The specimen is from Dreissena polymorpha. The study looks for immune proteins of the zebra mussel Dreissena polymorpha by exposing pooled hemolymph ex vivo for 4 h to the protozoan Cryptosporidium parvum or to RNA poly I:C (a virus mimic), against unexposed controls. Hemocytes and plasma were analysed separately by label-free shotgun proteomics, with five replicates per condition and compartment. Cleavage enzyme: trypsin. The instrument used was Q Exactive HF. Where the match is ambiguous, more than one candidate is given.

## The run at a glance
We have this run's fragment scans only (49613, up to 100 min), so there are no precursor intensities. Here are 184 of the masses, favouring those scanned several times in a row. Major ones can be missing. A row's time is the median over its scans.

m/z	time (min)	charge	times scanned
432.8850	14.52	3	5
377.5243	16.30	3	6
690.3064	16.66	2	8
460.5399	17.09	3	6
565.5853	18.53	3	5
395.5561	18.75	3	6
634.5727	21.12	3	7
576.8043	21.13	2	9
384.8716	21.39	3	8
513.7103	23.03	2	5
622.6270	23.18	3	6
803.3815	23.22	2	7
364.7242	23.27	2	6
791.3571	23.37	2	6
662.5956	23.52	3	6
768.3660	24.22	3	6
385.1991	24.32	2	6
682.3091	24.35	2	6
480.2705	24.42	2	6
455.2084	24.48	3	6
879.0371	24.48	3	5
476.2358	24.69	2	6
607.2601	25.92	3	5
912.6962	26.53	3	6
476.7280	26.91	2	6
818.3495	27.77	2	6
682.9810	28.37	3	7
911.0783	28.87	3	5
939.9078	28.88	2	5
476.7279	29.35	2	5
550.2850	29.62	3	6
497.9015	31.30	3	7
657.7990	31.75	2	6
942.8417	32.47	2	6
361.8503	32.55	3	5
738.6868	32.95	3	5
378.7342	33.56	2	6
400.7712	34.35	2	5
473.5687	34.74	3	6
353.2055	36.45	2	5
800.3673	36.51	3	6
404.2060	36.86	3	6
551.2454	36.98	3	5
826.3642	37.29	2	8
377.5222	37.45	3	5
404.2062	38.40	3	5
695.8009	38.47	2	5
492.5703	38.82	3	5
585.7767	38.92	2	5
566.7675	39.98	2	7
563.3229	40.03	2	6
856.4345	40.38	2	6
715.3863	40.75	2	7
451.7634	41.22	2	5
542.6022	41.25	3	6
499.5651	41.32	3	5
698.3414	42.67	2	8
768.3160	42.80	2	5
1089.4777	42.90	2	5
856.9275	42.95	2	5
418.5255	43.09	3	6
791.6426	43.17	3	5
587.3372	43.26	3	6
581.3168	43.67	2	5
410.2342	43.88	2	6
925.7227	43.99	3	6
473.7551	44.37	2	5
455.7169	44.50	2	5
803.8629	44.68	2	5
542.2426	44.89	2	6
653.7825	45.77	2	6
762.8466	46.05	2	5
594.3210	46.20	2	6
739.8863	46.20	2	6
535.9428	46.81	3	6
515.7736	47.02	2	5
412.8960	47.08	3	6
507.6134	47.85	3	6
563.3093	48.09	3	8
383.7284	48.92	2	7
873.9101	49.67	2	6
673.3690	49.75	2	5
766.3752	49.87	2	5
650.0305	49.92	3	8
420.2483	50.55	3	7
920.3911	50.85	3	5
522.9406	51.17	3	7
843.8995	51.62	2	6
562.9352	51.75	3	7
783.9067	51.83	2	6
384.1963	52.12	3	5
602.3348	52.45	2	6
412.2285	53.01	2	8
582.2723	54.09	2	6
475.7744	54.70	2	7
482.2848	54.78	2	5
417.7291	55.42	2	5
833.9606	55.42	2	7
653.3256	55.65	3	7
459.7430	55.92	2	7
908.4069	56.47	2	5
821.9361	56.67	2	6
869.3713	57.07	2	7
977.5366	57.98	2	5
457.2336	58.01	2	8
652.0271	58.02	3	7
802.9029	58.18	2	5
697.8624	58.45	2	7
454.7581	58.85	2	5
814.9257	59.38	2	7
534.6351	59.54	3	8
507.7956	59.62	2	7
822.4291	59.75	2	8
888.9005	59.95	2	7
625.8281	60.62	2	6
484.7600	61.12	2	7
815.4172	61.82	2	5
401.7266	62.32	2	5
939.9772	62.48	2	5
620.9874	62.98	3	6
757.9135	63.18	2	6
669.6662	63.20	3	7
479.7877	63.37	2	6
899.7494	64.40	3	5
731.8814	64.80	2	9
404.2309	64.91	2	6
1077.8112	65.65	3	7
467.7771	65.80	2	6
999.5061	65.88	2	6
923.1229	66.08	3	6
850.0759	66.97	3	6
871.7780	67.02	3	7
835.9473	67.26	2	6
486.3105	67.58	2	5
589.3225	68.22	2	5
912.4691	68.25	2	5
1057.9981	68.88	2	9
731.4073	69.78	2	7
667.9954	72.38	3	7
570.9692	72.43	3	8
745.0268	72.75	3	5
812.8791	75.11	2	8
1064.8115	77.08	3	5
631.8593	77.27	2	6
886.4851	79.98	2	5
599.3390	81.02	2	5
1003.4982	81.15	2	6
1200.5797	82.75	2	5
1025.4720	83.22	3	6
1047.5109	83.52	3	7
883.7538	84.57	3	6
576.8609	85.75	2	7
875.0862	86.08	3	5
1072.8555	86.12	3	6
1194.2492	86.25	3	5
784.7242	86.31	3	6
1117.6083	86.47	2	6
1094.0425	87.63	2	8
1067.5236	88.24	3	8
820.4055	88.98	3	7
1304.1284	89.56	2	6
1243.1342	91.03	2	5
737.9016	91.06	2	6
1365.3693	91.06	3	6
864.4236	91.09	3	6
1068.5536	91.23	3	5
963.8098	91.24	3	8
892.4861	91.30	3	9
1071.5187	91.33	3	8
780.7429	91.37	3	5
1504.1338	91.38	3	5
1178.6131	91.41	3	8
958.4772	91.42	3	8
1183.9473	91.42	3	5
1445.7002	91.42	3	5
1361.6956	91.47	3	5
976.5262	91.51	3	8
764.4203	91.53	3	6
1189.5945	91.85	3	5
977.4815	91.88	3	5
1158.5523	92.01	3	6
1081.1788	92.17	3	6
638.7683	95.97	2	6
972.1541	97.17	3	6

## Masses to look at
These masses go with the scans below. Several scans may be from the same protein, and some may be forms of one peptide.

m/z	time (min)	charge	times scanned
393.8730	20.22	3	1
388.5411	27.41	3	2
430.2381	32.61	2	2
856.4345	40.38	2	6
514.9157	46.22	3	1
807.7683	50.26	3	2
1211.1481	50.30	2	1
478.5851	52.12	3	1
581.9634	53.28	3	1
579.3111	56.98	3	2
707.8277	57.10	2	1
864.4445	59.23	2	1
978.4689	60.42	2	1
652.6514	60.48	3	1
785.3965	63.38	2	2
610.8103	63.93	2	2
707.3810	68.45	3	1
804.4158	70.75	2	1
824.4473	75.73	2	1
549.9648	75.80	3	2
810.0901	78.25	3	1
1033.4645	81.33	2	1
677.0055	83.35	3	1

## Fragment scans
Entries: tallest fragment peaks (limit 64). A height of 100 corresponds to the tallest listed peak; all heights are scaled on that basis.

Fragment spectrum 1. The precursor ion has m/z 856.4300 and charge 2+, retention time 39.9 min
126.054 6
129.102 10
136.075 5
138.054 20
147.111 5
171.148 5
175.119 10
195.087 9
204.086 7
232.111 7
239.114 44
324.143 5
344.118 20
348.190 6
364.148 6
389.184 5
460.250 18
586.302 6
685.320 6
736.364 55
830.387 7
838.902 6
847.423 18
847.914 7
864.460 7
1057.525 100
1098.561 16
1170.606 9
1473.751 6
Candidate: HTFDLAYKPGYANSK
ID confidence: almost certain, 99%
Protein: VWFD domain-containing protein (DPMN_105036, A0A9D4H8U5)
Labelled peaks: y7 736.36, b2 239.11, p-H2O++ 847.42, y10 1098.56, y1-H2O 129.10, y8 864.46, p-NH3++ 847.91, b7-H2O 830.39, internal TFD 364.15, y13 1473.75, y3 348.19, b6 685.32, y1 147.11, internal PGYA 389.18, Imm-Y 136.08

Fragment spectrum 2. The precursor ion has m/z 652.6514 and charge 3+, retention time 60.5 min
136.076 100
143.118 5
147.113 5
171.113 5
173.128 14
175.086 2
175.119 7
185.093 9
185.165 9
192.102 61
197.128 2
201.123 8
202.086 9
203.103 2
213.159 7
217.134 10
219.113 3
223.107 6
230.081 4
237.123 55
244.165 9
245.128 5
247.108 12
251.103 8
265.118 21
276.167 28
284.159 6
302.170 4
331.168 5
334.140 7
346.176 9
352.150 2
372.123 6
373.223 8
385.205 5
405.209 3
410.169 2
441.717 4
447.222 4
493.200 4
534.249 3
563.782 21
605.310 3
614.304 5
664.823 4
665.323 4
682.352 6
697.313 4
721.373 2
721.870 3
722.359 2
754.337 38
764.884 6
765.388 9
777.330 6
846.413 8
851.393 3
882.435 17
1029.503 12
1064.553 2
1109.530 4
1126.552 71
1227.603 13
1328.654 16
Candidate: YTYSITTPFKGYEETR
ID confidence: almost certain, 99%
Protein: VWFD domain-containing protein (DPMN_105036, A0A9D4H8U5)
Labelled peaks: Imm-Y 136.08, y9 1126.55, a2 237.12, y6 754.34, y2 276.17, b2 265.12, y9++ 563.78, y7 882.44, y11 1328.65, internal SI-CO 173.13, y10 1227.60, b2-H2O 247.11, y8 1029.50, internal PF-CO 217.13, y13++ iso1 765.39, internal TT-H2O 185.09, internal TPF 346.18, y14++ 846.41, internal SI 201.12, internal YS 251.10, internal PFK 373.22, internal TYS-H2O 334.14, y1 175.12, y13++ 764.88, internal YS-CO 223.11, internal SIT-H2O 284.16, internal PF 245.13, y10++ 614.30, y7++ 441.72, y5 697.31, internal TTPF 447.22, internal SIT 302.17, y11++ iso1 665.32, y11++ 664.82, y9-NH3 1109.53, y10-H2O++ 605.31, y3 405.21, y4 534.25, y12++ iso1 721.87, b3-H2O 410.17, internal TT 203.10, y12++ 721.37, internal TYS 352.15

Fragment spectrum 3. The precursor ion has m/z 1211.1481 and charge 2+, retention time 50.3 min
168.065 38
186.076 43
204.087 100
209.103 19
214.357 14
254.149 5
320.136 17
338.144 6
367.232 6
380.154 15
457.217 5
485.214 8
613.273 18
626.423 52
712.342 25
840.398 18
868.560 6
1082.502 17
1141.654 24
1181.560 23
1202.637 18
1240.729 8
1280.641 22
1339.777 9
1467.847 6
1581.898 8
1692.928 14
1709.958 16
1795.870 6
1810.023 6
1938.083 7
Candidate: HAEFQVQNQVVSGENKPGVLLK
ID confidence: almost certain, 99%
Protein: VWFD domain-containing protein (DPMN_105036, A0A9D4H8U5)
Labelled peaks: y6 626.42, b6 712.34, y11 1141.65, b10 1181.56, b11 1280.64, b2 209.10, p-NH3++ 1202.64, b7 840.40, b5 613.27, b3-H2O 320.14, b9 1082.50, y16 1709.96, y16-NH3 1692.93, y13 1339.78, y15 1581.90, y12 1240.73, b4 485.21, b16 1795.87, b3 338.14, y14 1467.85, internal PGVL 367.23, y8 868.56, internal PGV 254.15, a4 457.22

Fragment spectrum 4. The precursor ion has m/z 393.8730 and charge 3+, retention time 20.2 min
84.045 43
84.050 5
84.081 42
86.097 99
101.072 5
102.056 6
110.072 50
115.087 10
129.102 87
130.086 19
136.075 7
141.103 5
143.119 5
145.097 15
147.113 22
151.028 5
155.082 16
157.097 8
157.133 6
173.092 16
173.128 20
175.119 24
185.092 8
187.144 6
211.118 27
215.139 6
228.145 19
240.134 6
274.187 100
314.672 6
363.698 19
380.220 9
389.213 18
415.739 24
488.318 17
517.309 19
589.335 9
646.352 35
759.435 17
Candidate: M(ox)TTAIEKDVR
ID confidence: almost certain, 99%
Protein: VWFD domain-containing protein (DPMN_105036, A0A9D4H8U5)
Labelled peaks: y2 274.19, Imm-L/I 86.10, Imm-E-H2O 84.05, Imm-K-NH3 84.08, y5 646.35, y7++ 415.74, y1 175.12, y4 517.31, y3 389.21, y6 759.44, internal TA-H2O 155.08, internal TA 173.09, internal TA-CO 145.10, y6++ 380.22, b2-CH4SO 185.09, Imm-E 102.06, y5-H2O++ 314.67

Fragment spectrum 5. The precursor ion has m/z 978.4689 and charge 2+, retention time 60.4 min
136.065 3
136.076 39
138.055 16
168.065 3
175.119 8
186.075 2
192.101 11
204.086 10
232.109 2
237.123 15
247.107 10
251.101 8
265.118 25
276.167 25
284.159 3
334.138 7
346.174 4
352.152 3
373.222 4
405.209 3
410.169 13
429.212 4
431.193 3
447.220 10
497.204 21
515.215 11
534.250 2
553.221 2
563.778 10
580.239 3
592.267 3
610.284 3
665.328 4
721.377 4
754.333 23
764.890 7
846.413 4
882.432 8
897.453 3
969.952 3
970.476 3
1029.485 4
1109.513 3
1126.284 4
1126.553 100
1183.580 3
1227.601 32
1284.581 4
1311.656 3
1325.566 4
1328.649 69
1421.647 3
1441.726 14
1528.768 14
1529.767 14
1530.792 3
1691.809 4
Same neutral mass as scan 2, at another charge and at about the same time. The peaks in common include that scan's y8, y9, y9++, y10, y11, y12++, y13++ and y14++.
Candidate: YTYSITTPFKGYEETR
ID confidence: almost certain, 99%
Protein: VWFD domain-containing protein (DPMN_105036, A0A9D4H8U5)
Labelled peaks: y9 1126.55, y11 1328.65, Imm-Y 136.08, y10 1227.60, b2 265.12, y2 276.17, y6 754.33, b4-H2O 497.20, a2 237.12, y12 1441.73, y13 iso1 1529.77, y13 1528.77, b3-H2O 410.17, b4 515.22, b2-H2O 247.11, internal TTPF 447.22, y9++ 563.78, y7 882.43, internal YS 251.10, y1 175.12, y13++ 764.89, internal TYS-H2O 334.14, y14 1691.81, y14++ 846.41, internal PFK 373.22, internal TPF 346.17, y12++ 721.38, y8 1029.49, y3 405.21, y9-NH3 1109.51, b5-H2O 610.28, p-NH3++ 969.95, internal TYS 352.15, y4 534.25

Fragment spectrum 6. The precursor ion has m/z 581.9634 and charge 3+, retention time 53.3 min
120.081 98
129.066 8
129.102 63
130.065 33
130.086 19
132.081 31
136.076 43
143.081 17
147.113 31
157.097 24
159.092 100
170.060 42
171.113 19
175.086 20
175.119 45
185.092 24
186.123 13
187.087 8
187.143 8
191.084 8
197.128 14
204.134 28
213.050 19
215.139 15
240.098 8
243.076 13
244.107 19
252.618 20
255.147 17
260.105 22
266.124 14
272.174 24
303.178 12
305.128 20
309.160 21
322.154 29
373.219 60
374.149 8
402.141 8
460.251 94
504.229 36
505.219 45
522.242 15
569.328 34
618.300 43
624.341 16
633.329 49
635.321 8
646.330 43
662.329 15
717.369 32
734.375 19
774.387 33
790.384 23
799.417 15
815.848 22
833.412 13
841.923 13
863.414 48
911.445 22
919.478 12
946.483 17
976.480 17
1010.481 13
Candidate: QQQHLVFETPM(ox)LEK
ID confidence: almost certain, 99%
Protein: VWFD domain-containing protein (DPMN_105036, A0A9D4H8U5)
Labelled peaks: Imm-F 120.08, y1-H2O 129.10, y5 633.33, y7 863.41, b4-NH3 505.22, b5-NH3 618.30, b4-H2O 504.23, y5-CH4SO 569.33, b6-NH3 717.37, y1 147.11, b13-H2O++ 790.38, b5-H2O++ 309.16, b4-H2O++ 252.62, y6 734.38, y1-NH3 130.09, y8-CH4SO 946.48, y13-H2O++ 799.42, b4 522.24, y8 1010.48, b2-NH3 240.10, b5 635.32

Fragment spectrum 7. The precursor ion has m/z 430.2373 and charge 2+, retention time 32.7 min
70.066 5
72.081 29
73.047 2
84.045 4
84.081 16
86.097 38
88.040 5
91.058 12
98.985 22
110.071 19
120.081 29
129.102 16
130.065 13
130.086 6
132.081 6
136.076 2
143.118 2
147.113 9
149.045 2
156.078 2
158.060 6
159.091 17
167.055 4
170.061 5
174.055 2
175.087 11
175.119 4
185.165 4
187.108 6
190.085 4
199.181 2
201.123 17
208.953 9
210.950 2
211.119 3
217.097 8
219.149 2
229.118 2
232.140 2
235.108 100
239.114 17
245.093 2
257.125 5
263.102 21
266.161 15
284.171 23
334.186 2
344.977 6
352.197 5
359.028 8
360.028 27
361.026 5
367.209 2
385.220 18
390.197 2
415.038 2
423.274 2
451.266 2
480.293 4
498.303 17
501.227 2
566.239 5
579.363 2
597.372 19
Candidate: DFVITHK
ID confidence: almost certain, 99%
Protein: VWFD domain-containing protein (DPMN_105036, A0A9D4H8U5)
Labelled peaks: a2 235.11, Imm-L/I 86.10, Imm-F 120.08, Imm-V 72.08, y2 284.17, b2 263.10, y5 597.37, Imm-H 110.07, y3 385.22, y4 498.30, internal TH 239.11, y1-H2O 129.10, Imm-K-NH3 84.08, y2-H2O 266.16, y1 147.11, y1-NH3 130.09, a1 88.04, internal ITH 352.20, y4-H2O 480.29, internal TH-CO 211.12, y3-H2O 367.21, internal VITH 451.27, b2-H2O 245.09, internal ITH-H2O 334.19, y5-H2O 579.36

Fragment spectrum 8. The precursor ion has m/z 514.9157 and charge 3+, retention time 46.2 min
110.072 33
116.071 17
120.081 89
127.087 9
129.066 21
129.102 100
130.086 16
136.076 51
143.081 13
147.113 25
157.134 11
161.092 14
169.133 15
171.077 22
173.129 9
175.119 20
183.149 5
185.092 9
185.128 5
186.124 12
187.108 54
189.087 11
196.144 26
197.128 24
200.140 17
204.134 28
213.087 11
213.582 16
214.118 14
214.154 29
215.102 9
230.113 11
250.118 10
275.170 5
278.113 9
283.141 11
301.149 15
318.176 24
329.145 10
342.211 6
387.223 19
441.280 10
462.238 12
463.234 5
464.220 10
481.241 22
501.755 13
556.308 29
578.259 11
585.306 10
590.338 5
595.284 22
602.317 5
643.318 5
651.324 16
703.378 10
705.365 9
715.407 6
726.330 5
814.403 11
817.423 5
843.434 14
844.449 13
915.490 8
Candidate: KVNVDFNMNYNGK
ID confidence: almost certain, 99%
Protein: VWFD domain-containing protein (DPMN_105036, A0A9D4H8U5)
Labelled peaks: y1-H2O 129.10, Imm-F 120.08, y2-NH3 187.11, Imm-Y 136.08, b5 556.31, y2 204.13, y1 147.11, y3 318.18, y4 481.24, y5 595.28, y1-NH3 130.09, y3-NH3 301.15, y2-H2O 186.12, y5-NH3 578.26, y4-NH3 464.22, internal NVD 329.15, b4 441.28, b6 703.38, b3 342.21, b7 817.42, y6 726.33

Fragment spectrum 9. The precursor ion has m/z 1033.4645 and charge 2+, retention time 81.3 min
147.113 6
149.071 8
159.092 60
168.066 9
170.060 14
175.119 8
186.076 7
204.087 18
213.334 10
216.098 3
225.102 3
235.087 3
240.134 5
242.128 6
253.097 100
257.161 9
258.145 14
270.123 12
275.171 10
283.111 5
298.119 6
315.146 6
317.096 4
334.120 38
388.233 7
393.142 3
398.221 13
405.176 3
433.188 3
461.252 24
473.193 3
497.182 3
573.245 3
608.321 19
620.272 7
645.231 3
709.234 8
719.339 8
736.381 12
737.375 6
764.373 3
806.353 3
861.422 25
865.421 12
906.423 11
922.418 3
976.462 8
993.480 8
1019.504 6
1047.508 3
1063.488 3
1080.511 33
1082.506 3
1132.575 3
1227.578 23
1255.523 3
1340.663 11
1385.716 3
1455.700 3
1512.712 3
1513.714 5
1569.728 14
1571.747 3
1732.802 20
Candidate: WM(ox)YGGDLFSQEQFWQK
ID confidence: almost certain, 99%
Protein: VWFD domain-containing protein (DPMN_105036, A0A9D4H8U5)
Labelled peaks: Imm-W 159.09, b2 334.12, y8 1080.51, y3 461.25, y9 1227.58, y14 1732.80, y4 608.32, y2-NH3 258.15, y13 1569.73, y6 865.42, y5 736.38, b2-CH4SO 270.12, y10 1340.66, y2 275.17, y2-H2O 257.16, y7 993.48, y7-NH3 976.46, y1 147.11, internal WQ 315.15, y12 iso1 1513.71, y12 1512.71, internal YGGD 393.14, internal SQ 216.10, y11 1455.70, internal EQF 405.18, b3-CH4SO 433.19, y8-NH3 1063.49, b3 497.18

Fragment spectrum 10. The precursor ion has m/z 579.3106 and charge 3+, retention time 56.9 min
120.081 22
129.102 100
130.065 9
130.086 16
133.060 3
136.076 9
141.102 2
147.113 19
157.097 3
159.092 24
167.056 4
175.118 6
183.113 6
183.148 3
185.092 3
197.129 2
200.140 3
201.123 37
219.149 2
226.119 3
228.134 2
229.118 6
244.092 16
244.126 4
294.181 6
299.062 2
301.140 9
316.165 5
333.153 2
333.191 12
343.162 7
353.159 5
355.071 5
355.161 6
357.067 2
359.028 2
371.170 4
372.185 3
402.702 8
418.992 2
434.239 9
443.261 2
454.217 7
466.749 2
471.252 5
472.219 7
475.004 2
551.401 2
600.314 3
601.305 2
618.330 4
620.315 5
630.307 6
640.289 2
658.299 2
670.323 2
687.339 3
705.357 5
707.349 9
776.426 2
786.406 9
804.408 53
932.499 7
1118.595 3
Candidate: KDQVFSVKPSWTWK
ID confidence: almost certain, 99%
Protein: VWFD domain-containing protein (DPMN_105036, A0A9D4H8U5)
Labelled peaks: y1-H2O 129.10, y6 804.41, Imm-W 159.09, Imm-F 120.08, y1 147.11, y1-NH3 130.09, internal DQ 244.09, y2 333.19, b7-H2O 786.41, y5 707.35, y3 434.24, y6++ 402.70, internal DQV 343.16, y7 932.50, internal PSWT 472.22, b3-NH3 355.16, y2-NH3 316.17, b4 471.25, internal PSW-H2O 353.16, b6 705.36, y4 620.32, b5 618.33, internal PSW 371.17, b2 244.13, internal PS-CO 157.10, y9 1118.60, b3 372.19, b2-H2O 226.12, internal PS 185.09, b5-H2O 600.31, internal QV-CO 200.14, b6-H2O 687.34, b5-NH3 601.31, a4 443.26, internal PSWTW 658.30, internal QV 228.13, y7++ 466.75

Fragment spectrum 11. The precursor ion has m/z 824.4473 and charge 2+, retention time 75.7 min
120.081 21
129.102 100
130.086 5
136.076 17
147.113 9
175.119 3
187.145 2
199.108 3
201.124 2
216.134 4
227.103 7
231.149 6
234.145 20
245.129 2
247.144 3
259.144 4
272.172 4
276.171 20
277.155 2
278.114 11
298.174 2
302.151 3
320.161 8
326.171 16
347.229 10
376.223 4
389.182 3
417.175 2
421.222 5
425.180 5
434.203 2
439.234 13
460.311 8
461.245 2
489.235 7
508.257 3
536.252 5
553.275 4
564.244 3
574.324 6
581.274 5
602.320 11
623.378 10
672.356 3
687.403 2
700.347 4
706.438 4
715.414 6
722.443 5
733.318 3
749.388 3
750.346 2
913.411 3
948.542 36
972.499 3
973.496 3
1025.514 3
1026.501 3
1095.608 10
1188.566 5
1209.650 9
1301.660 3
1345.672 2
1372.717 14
Candidate: FKYNFPEVYLLSK
ID confidence: highly likely, 90%
Protein: VWFD domain-containing protein (DPMN_105036, A0A9D4H8U5)
Labelled peaks: y1-H2O 129.10, y8 948.54, Imm-F 120.08, b2 276.17, y2 234.15, Imm-Y 136.08, internal PEV 326.17, y11 1372.72, b3 439.23, internal PEVYL 602.32, internal YN 278.11, y5 623.38, y3 347.23, y9 1095.61, y10 1209.65, y1 147.11, y4 460.31, internal PEVY 489.24, internal PE 227.10, b9 1188.57, b4-NH3 536.25, b3-H2O 421.22, y1-NH3 130.09, internal YNF 425.18, y6 722.44, b4 553.28, b2-NH3 259.14, y2-H2O 216.13, internal VYL 376.22, b5 700.35, b8 1025.51, b10 1301.66, internal PE-CO 199.11, internal YL 277.16, internal FP 245.13, internal LS 201.12

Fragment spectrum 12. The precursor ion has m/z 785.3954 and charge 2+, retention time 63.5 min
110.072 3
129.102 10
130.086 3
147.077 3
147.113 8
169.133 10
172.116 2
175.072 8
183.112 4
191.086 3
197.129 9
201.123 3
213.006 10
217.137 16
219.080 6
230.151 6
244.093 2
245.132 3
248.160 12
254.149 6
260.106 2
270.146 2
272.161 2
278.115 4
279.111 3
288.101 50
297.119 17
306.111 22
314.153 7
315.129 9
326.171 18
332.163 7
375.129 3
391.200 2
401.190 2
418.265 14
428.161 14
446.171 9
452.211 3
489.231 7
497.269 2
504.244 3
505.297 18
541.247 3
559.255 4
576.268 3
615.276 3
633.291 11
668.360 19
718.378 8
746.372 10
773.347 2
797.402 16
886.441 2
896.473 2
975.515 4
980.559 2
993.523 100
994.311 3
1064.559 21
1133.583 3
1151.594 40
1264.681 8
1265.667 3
Candidate: SSMLSAPVEYSGITK
ID confidence: almost certain, 99%
Protein: VWFD domain-containing protein (DPMN_105036, A0A9D4H8U5)
Labelled peaks: y9 993.52, b3-H2O 288.10, y11 1151.59, b3 306.11, y10 1064.56, y6 668.36, y5 505.30, internal PVE 326.17, y7 797.40, internal ML-CO 217.14, y4 418.27, y2 248.16, internal PVEYSG 633.29, internal PV-CO 169.13, y1-H2O 129.10, internal PV 197.13, b2 175.07, y12 1264.68, y1 147.11, internal PVEY 489.23, internal SML-H2O 314.15, internal SML 332.16, internal SM 219.08, y2-H2O 230.15, internal LSA-H2O 254.15, internal LS-H2O 183.11, b6-H2O 559.26, y9-H2O 975.52, a3 278.12, a2 147.08, internal ML 245.13, internal LS 201.12, y1-NH3 130.09, internal PVEYS 576.27, y11-H2O 1133.58, internal SM-CO 191.09, y9++ 497.27, y8 896.47, internal LSA 272.16

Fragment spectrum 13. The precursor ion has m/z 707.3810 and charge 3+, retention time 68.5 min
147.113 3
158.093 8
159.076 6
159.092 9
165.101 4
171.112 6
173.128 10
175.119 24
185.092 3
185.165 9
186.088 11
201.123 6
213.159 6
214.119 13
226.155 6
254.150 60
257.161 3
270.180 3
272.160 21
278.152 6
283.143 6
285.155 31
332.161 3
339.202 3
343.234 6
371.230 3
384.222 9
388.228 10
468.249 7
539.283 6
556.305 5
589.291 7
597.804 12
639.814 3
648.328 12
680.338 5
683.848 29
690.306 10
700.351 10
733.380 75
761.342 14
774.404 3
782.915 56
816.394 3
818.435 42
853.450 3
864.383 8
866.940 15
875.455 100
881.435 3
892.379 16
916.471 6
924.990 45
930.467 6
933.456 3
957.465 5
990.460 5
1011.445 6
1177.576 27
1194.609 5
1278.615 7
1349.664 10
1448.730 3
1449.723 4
Candidate: ASIVNAVVATPFNRYENVR
ID confidence: almost certain, 99%
Protein: VWFD domain-containing protein (DPMN_105036, A0A9D4H8U5)
Labelled peaks: y15++ 875.46, y12++ 733.38, b3-H2O 254.15, y13++ 782.92, y16++ 924.99, y14++ 818.44, internal VNA 285.16, y11++ 683.85, y9-NH3 1177.58, y1 175.12, b3 272.16, internal VN 214.12, y10++ 648.33, y9++ 597.80, internal NA 186.09, y3 388.23, y11-NH3 1349.66, internal SI-CO 173.13, internal VNAV 384.22, internal IV-CO 185.17, y1-NH3 158.09, y10-NH3 1278.62, y9-NH3++ 589.29, b5-NH3 468.25, b6-NH3 539.28, internal AV 171.11, b2 159.08, a4 343.23, y16-NH3++ 916.47, internal IV 213.16, internal SI 201.12, b6 556.31, y5 680.34, y9 1194.61, y12-NH3 iso1 1449.72, y13-NH3++ 774.40, y12-NH3 1448.73, internal AVV 270.18, y2-NH3 257.16, y10-NH3++ 639.81, y5-NH3++ 332.16, b4 371.23, y7-NH3 933.46

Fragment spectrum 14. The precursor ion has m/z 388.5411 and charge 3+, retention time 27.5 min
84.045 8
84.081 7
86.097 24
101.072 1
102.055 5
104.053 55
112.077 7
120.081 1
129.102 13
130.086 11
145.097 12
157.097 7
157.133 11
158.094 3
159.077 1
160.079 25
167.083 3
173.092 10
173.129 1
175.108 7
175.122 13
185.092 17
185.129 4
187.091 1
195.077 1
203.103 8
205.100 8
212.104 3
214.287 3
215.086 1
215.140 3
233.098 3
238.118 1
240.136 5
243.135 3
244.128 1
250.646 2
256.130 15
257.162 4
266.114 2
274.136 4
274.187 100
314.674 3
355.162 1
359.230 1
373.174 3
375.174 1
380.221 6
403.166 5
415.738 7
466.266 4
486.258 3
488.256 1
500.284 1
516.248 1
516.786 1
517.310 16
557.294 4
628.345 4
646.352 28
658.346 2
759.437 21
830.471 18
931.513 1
Relative to scan 4, the neutral mass is about 16.00 Da lighter. Shared peaks include scan 4's y1, y2, y4, y5, y6, y6++ and y7++.
Candidate: MTTAIEKDVR
ID confidence: almost certain, 99%
Protein: VWFD domain-containing protein (DPMN_105036, A0A9D4H8U5)
Labelled peaks: y2 274.19, Imm-M 104.05, y5 646.35, Imm-L/I 86.10, y6 759.44, y7 830.47, internal TT-H2O 185.09, y4 517.31, y1 175.12, internal TA-CO 145.10, internal AI-CO 157.13, internal TA 173.09, Imm-E-H2O 84.05, internal TT 203.10, a2 205.10, Imm-K-NH3 84.08, y7++ 415.74, internal TT-CO 175.11, y6++ 380.22, Imm-E 102.06, y8++ 466.27, y2-NH3 257.16, y5-H2O 628.35, internal AI 185.13, internal EKD 373.17, internal IEKD 486.26, b2 233.10, internal IE-CO 215.14, y5-H2O++ 314.67, internal IE 243.14, y1-NH3 158.09, y4-NH3++ 250.65, internal KD 244.13, y8 931.51, y9++ 516.79, b2-H2O 215.09, y4-NH3 500.28, internal EKD-H2O 355.16

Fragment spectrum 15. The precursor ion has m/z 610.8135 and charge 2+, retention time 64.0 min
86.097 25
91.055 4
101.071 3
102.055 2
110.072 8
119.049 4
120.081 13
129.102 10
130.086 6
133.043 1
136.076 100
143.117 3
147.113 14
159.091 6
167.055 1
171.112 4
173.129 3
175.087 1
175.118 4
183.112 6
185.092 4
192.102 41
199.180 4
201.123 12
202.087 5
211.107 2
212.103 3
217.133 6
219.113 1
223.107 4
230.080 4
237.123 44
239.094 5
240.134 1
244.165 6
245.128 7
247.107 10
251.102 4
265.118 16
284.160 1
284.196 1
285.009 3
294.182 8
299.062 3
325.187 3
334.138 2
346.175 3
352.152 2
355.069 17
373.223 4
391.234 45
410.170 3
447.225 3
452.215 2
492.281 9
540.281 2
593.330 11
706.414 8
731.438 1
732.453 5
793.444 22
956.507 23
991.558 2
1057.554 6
Compared with scan 5, this peptide measures about 735.31 Da lighter. Shared peaks include scan 5's b2. Shifted by that mass: scan 5's y8 to 294.18 (y2 here), y9 to 391.23 (y3 here), y10 to 492.28 (y4 here), y11 to 593.33 (y5 here), y12 to 706.41 (y6 here).
Candidate: YTYSITTPFK
ID confidence: almost certain, 99%
Protein: VWFD domain-containing protein (DPMN_105036, A0A9D4H8U5)
Labelled peaks: Imm-Y 136.08, y3 391.23, a2 237.12, Imm-L/I 86.10, y8 956.51, y7 793.44, b2 265.12, y1 147.11, Imm-F 120.08, internal SI 201.12, y5 593.33, y1-H2O 129.10, b2-H2O 247.11, y4 492.28, y2 294.18, y6 706.41, internal PF 245.13, internal PF-CO 217.13, y1-NH3 130.09, y9 1057.55, internal SI-H2O 183.11, internal YS 251.10, internal YS-CO 223.11, y3-H2O 373.22, internal TPF 346.18, internal SI-CO 173.13, b3-H2O 410.17, internal TTPF 447.23, internal TYS 352.15, internal TYS-H2O 334.14

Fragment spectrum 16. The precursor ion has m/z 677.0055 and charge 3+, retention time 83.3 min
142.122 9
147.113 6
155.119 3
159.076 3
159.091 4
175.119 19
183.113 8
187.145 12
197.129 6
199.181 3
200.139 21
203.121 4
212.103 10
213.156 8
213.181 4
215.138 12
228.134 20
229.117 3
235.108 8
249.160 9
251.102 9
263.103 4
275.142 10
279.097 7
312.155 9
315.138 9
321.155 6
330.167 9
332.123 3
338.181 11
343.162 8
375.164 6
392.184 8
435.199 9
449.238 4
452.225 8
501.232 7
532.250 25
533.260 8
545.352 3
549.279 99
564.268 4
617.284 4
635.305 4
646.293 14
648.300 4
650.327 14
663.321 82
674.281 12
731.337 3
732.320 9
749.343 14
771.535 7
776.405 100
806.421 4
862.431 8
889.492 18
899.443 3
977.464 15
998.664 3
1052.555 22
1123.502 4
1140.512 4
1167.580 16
Candidate: LTDFSANIDYILNPNYR
ID confidence: almost certain, 99%
Protein: VWFD domain-containing protein (DPMN_105036, A0A9D4H8U5)
Labelled peaks: y6 776.41, y4 549.28, y5 663.32, y4-NH3 532.25, y8 1052.56, internal NI-CO 200.14, internal NI 228.13, y1 175.12, y7 889.49, y9 1167.58, b9 977.46, y5-NH3 646.29, b7 749.34, a2 187.15, b2 215.14, y2 338.18, internal NP 212.10, y4++ 275.14, b7-NH3 732.32, y3-NH3 435.20, b3-H2O 312.16, internal DY-CO 251.10, b3 330.17, internal IDY 392.18, y3 452.23, internal NID 343.16, internal FS 235.11, b8 862.43, internal DY 279.10, internal PNY 375.16, y2-NH3 321.16, b2-H2O 197.13, b5 564.27, b10 1140.51, internal DF 263.10, b6 635.31, b10-NH3 1123.50, internal SA 159.08, b7-H2O 731.34, internal ID 229.12

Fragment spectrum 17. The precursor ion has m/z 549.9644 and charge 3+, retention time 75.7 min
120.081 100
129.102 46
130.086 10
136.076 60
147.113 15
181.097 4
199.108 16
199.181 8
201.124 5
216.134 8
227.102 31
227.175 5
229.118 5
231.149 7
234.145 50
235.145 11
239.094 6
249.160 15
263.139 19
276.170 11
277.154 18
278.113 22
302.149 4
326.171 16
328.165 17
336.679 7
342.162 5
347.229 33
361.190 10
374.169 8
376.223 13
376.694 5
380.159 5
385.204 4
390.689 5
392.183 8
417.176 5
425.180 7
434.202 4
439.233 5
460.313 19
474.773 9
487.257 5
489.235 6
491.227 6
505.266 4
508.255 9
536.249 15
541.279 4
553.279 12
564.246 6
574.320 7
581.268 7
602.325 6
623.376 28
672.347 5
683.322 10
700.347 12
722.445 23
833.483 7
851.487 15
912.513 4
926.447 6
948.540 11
Same neutral mass as scan 11, at another charge and at about the same time. Shared peaks include scan 11's b5, y1, y2, y3, y4, y5, y6 and y8.
Candidate: FKYNFPEVYLLSK
ID confidence: almost certain, 99%
Protein: VWFD domain-containing protein (DPMN_105036, A0A9D4H8U5)
Labelled peaks: Imm-F 120.08, Imm-Y 136.08, y2 234.15, y1-H2O 129.10, y3 347.23, internal PE 227.10, y5 623.38, y6 722.45, internal YN 278.11, internal VY 263.14, y4 460.31, internal YL 277.15, internal PE-CO 199.11, internal PEV 326.17, y1 147.11, b4-NH3 536.25, y7 851.49, internal YL-CO 249.16, internal VYL 376.22, b5 700.35, b4 553.28, internal VY-CO 235.15, y8 948.54, b2 276.17, y1-NH3 130.09, b5-NH3 683.32, y8++ 474.77, y2-H2O 216.13, internal FPE 374.17, internal LL-CO 199.18, internal EVY 392.18, internal YNF 425.18, y7-H2O 833.48, internal PEVY 489.24, b7 926.45, b3 439.23, a5 672.35, internal LS 201.12, internal EV 229.12, b5-NH3++ 342.16, b6-NH3++ 390.69, internal LL 227.18, internal EVYL 505.27

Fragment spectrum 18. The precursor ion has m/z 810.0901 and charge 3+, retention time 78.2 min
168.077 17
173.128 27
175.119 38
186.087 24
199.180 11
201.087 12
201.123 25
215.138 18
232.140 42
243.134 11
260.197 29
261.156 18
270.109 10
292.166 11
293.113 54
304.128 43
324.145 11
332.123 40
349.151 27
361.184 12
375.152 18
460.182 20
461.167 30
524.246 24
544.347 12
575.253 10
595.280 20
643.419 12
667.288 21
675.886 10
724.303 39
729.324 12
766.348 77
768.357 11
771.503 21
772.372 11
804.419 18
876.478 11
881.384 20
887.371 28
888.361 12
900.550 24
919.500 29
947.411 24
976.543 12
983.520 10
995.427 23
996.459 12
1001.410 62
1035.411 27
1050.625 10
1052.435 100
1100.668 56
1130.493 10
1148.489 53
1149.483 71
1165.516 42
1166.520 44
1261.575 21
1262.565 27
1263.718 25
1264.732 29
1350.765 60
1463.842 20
Candidate: QGYELSSAELSYSLEKVNGIIK
ID confidence: almost certain, 99%
Protein: VWFD domain-containing protein (DPMN_105036, A0A9D4H8U5)
Labelled peaks: y12 1350.77, y10 1100.67, b3-NH3 332.12, b4-NH3 461.17, y2 260.20, y17++ 919.50, b3 349.15, y11 1263.72, y8 900.55, b9-H2O 947.41, b2 186.09, y7 771.50, b4-H2O 460.18, y13 1463.84, p-NH3+++ 804.42, internal SSAE 375.15, b2-H2O 168.08, y6 643.42, y5 544.35, y12++ 675.89

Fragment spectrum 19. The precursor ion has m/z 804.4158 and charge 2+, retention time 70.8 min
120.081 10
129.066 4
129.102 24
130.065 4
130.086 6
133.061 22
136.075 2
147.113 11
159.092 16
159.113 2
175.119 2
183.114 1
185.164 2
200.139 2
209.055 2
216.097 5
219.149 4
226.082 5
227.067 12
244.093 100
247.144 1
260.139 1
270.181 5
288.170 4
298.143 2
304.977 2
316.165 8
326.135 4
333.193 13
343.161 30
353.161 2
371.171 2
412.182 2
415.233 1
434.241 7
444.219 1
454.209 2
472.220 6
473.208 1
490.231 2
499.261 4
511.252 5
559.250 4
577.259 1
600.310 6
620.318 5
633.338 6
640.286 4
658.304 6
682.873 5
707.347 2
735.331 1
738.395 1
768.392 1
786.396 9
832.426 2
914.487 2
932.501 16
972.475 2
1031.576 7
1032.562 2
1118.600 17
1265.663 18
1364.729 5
Compared with scan 10, this peptide measures about 128.09 Da lighter. Recurring here: that scan's y1, y2, y3, y4, y5, y7 and y9. Shifted by that mass: scan 10's b3 to 244.09 (b2 here), b4 to 343.16 (b3 here), b5 to 490.23 (b4 here), b6 to 577.26 (b5 here).
Candidate: DQVFSVKPSWTWK
ID confidence: almost certain, 99%
Protein: VWFD domain-containing protein (DPMN_105036, A0A9D4H8U5)
Labelled peaks: b2 244.09, b3 343.16, y1-H2O 129.10, y10 1265.66, y9 1118.60, y7 932.50, Imm-W 159.09, y2 333.19, b2-NH3 227.07, y1 147.11, Imm-F 120.08, y6-H2O 786.40, y2-NH3 316.17, y8 1031.58, y3 434.24, y1-NH3 130.09, y10++ 633.34, internal PSWTW 658.30, b4-H2O 472.22, y11 1364.73, b2-H2O 226.08, a2 216.10, y4 620.32, y11++ 682.87, b5-H2O 559.25, internal VF-CO 219.15, b3-NH3 326.14, b4 490.23, y7-H2O 914.49, internal PSW-H2O 353.16, y5 707.35, internal PSW 371.17, y12-NH3++ 738.40, internal VF 247.14, b4-NH3 473.21, b5 577.26

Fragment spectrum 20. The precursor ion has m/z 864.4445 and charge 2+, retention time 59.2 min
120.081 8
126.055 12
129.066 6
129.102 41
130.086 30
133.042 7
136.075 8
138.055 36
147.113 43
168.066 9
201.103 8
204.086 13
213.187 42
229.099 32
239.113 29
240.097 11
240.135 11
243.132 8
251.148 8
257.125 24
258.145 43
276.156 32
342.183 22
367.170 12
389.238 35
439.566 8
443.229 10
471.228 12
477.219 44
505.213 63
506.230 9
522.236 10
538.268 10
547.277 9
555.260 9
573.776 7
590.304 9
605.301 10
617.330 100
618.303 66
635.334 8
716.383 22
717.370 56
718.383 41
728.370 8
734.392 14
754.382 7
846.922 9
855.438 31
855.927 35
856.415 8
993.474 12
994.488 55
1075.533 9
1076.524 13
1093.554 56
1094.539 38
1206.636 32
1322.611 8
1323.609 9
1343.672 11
Against scan 6, the neutral mass is about 15.99 Da lighter. The peaks in common include scan 6's b4, b5 and y1. Shifted by that mass: scan 6's y5 to 617.33, y6 to 718.38, y8 to 994.49.
Candidate: QQQHLVFETPMLEK
ID confidence: almost certain, 99%
Protein: VWFD domain-containing protein (DPMN_105036, A0A9D4H8U5)
Labelled peaks: y5 617.33, b5-NH3 618.30, b4-NH3 505.21, b6-NH3 717.37, y9 1093.55, y8 994.49, y2-H2O 258.15, y1 147.11, y6 718.38, y1-H2O 129.10, b9-NH3 1094.54, y3 389.24, p-NH3++ 855.93, y10 1206.64, y2 276.16, internal PM 229.10, p-H2O++ 855.44, y1-NH3 130.09, b2-H2O 239.11, b2 257.13, b6-H2O 716.38, internal PML 342.18, b6 734.39, y9-NH3 1076.52, b3-H2O 367.17, b8-NH3 993.47, internal PMLE 471.23, b2-NH3 240.10, y9-H2O++ 538.27, b4 522.24, internal TPML 443.23, y9-H2O 1075.53, b11-NH3 iso1 1323.61, y9++ 547.28, internal PM-CO 201.10, b11-NH3 1322.61, Imm-F 120.08, internal HL 251.15, b5 635.33, internal LE 243.13

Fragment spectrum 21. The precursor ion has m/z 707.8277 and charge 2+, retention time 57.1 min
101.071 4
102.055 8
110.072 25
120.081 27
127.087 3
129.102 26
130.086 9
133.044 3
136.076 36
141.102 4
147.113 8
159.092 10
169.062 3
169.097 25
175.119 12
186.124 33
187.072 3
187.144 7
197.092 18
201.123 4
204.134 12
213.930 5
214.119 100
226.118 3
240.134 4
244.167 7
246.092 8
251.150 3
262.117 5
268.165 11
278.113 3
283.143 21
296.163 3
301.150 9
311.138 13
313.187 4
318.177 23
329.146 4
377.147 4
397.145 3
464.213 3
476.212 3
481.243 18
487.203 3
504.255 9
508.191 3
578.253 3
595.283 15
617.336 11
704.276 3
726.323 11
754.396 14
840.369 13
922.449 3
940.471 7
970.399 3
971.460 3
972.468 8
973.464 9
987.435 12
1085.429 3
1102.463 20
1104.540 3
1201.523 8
Against scan 8, this peptide measures about 128.08 Da lighter. Recurring here: scan 8's y1, y2, y3, y4, y5 and y6. Shifted by that mass: that scan's b4 to 313.19 (b3 here).
Candidate: VNVDFNMNYNGK
ID confidence: almost certain, 99%
Protein: VWFD domain-containing protein (DPMN_105036, A0A9D4H8U5)
Labelled peaks: b2 214.12, Imm-Y 136.08, a2 186.12, Imm-F 120.08, y1-H2O 129.10, y3 318.18, y9 1102.46, b2-NH3 197.09, y4 481.24, y5 595.28, y7 840.37, y2 204.13, y8 987.44, y6 726.32, y1-NH3 130.09, y3-NH3 301.15, y1 147.11, internal NM 246.09, y10 1201.52, internal FN 262.12, b3 313.19, internal DFN 377.15, internal NVD 329.15, y5-NH3 578.25, y4-NH3 464.21, y9-NH3 1085.43, internal NVDF 476.21, b3-NH3 296.16, internal NY 278.11
Apparently also in the isolation window: YFYWHLTNNR (2+, m/z 707.34): y1 175.12, b2 311.14, y4 504.26, y5 617.34, y6 754.40, y7 940.47

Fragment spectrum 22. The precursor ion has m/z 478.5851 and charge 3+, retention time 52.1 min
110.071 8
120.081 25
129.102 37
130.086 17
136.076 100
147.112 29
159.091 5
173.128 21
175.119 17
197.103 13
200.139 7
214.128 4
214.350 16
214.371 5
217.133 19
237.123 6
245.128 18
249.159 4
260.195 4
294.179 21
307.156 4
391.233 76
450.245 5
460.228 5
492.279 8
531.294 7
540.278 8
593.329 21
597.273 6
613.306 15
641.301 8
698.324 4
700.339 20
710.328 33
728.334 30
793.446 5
Against scan 15, this peptide measures about 213.12 Da heavier. The peaks in common include that scan's y1, y2, y3, y4, y5 and y7.
Candidate: GRYTYSITTPFK
ID confidence: almost certain, 99%
Protein: VWFD domain-containing protein (DPMN_105036, A0A9D4H8U5)
Labelled peaks: Imm-Y 136.08, y3 391.23, y1-H2O 129.10, b6-H2O 710.33, b6 728.33, y1 147.11, Imm-F 120.08, y2 294.18, y5 593.33, a6 700.34, internal PF-CO 217.13, internal PF 245.13, y1-NH3 130.09, a5 613.31, b2-NH3 197.10, b5 641.30, y4 492.28, b4-H2O 460.23, y7 793.45, b2 214.13

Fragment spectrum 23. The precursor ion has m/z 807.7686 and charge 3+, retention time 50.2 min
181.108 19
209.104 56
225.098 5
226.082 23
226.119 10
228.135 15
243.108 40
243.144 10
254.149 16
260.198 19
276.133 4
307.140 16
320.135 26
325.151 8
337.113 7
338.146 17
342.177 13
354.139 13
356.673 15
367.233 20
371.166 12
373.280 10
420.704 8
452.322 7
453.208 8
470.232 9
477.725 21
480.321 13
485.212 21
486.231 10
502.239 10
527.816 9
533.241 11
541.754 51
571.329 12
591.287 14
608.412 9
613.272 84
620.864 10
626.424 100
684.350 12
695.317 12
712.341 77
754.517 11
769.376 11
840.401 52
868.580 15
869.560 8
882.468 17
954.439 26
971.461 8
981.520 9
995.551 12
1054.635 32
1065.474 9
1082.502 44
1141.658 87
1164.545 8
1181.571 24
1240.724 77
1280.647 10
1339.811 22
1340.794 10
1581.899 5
The same neutral mass as scan 3, at another charge and at about the same time. Shared peaks include that scan's b7, b9, b10, b11, y6, y11, y12 and y15.
Candidate: HAEFQVQNQVVSGENKPGVLLK
ID confidence: almost certain, 99%
Protein: VWFD domain-containing protein (DPMN_105036, A0A9D4H8U5)
Labelled peaks: y6 626.42, y11 1141.66, b5 613.27, y12 1240.72, b6 712.34, b2 209.10, b7 840.40, b9++ 541.75, b9 1082.50, b4++ 243.11, y10 1054.64, b3-H2O 320.14, b8 954.44, b10 1181.57, b8++ 477.73, b4 485.21, internal PGVL 367.23, y2 260.20, a2 181.11, b3 338.15, internal PGV 254.15, b5++ 307.14, internal QV 228.14, b6++ 356.67, b10++ 591.29, internal PGVLL 480.32, internal VQN 342.18, b6-NH3 695.32, internal QNQ 371.17, y11++ 571.33, a6 684.35, y7 754.52, b9-NH3++ 533.24, internal NK 243.14, y12++ 620.86, y3 373.28, b11 1280.65, b9-NH3 1065.47, y10++ 527.82, b10-NH3 1164.55, b7++ 420.70, y15 1581.90, internal FQ 276.13

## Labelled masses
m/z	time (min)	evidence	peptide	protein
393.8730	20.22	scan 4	M(ox)TTAIEKDVR	VWFD domain-containing protein (A0A9D4H8U5)
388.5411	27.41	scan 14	MTTAIEKDVR	VWFD domain-containing protein (A0A9D4H8U5)
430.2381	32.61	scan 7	DFVITHK	VWFD domain-containing protein (A0A9D4H8U5)
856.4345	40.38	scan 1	HTFDLAYKPGYANSK	VWFD domain-containing protein (A0A9D4H8U5)
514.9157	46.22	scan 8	KVNVDFNMNYNGK	VWFD domain-containing protein (A0A9D4H8U5)
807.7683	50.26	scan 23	HAEFQVQNQVVSGENKPGVLLK	VWFD domain-containing protein (A0A9D4H8U5)
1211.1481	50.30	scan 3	HAEFQVQNQVVSGENKPGVLLK	VWFD domain-containing protein (A0A9D4H8U5)
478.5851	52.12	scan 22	GRYTYSITTPFK	VWFD domain-containing protein (A0A9D4H8U5)
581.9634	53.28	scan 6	QQQHLVFETPM(ox)LEK	VWFD domain-containing protein (A0A9D4H8U5)
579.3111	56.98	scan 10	KDQVFSVKPSWTWK	VWFD domain-containing protein (A0A9D4H8U5)
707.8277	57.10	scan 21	VNVDFNMNYNGK	VWFD domain-containing protein (A0A9D4H8U5)
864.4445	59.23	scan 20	QQQHLVFETPMLEK	VWFD domain-containing protein (A0A9D4H8U5)
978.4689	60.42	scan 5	YTYSITTPFKGYEETR	VWFD domain-containing protein (A0A9D4H8U5)
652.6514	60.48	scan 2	YTYSITTPFKGYEETR	VWFD domain-containing protein (A0A9D4H8U5)
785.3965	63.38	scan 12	SSMLSAPVEYSGITK	VWFD domain-containing protein (A0A9D4H8U5)
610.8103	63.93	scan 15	YTYSITTPFK	VWFD domain-containing protein (A0A9D4H8U5)
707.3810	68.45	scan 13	ASIVNAVVATPFNRYENVR	VWFD domain-containing protein (A0A9D4H8U5)
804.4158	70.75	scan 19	DQVFSVKPSWTWK	VWFD domain-containing protein (A0A9D4H8U5)
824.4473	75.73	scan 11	FKYNFPEVYLLSK	VWFD domain-containing protein (A0A9D4H8U5)
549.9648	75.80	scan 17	FKYNFPEVYLLSK	VWFD domain-containing protein (A0A9D4H8U5)
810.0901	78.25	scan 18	QGYELSSAELSYSLEKVNGIIK	VWFD domain-containing protein (A0A9D4H8U5)
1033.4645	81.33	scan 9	WM(ox)YGGDLFSQEQFWQK	VWFD domain-containing protein (A0A9D4H8U5)
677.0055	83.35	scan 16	LTDFSANIDYILNPNYR	VWFD domain-containing protein (A0A9D4H8U5)

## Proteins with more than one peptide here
- Scans 1, 2, 3, 4, 5, 6, 7, 8, 9, 10, 11, 12, 13, 14, 15, 16, 17, 18, 19, 20, 21, 22 and 23: 18 peptides of VWFD domain-containing protein (DPMN_105036, A0A9D4H8U5). These scans cover residues 14-32, 94-110, 117-139, 171-183, 222-235, 255-288, 352-366, 372-408, 414-420, 430-451 and 458-471 of its 1910 residues.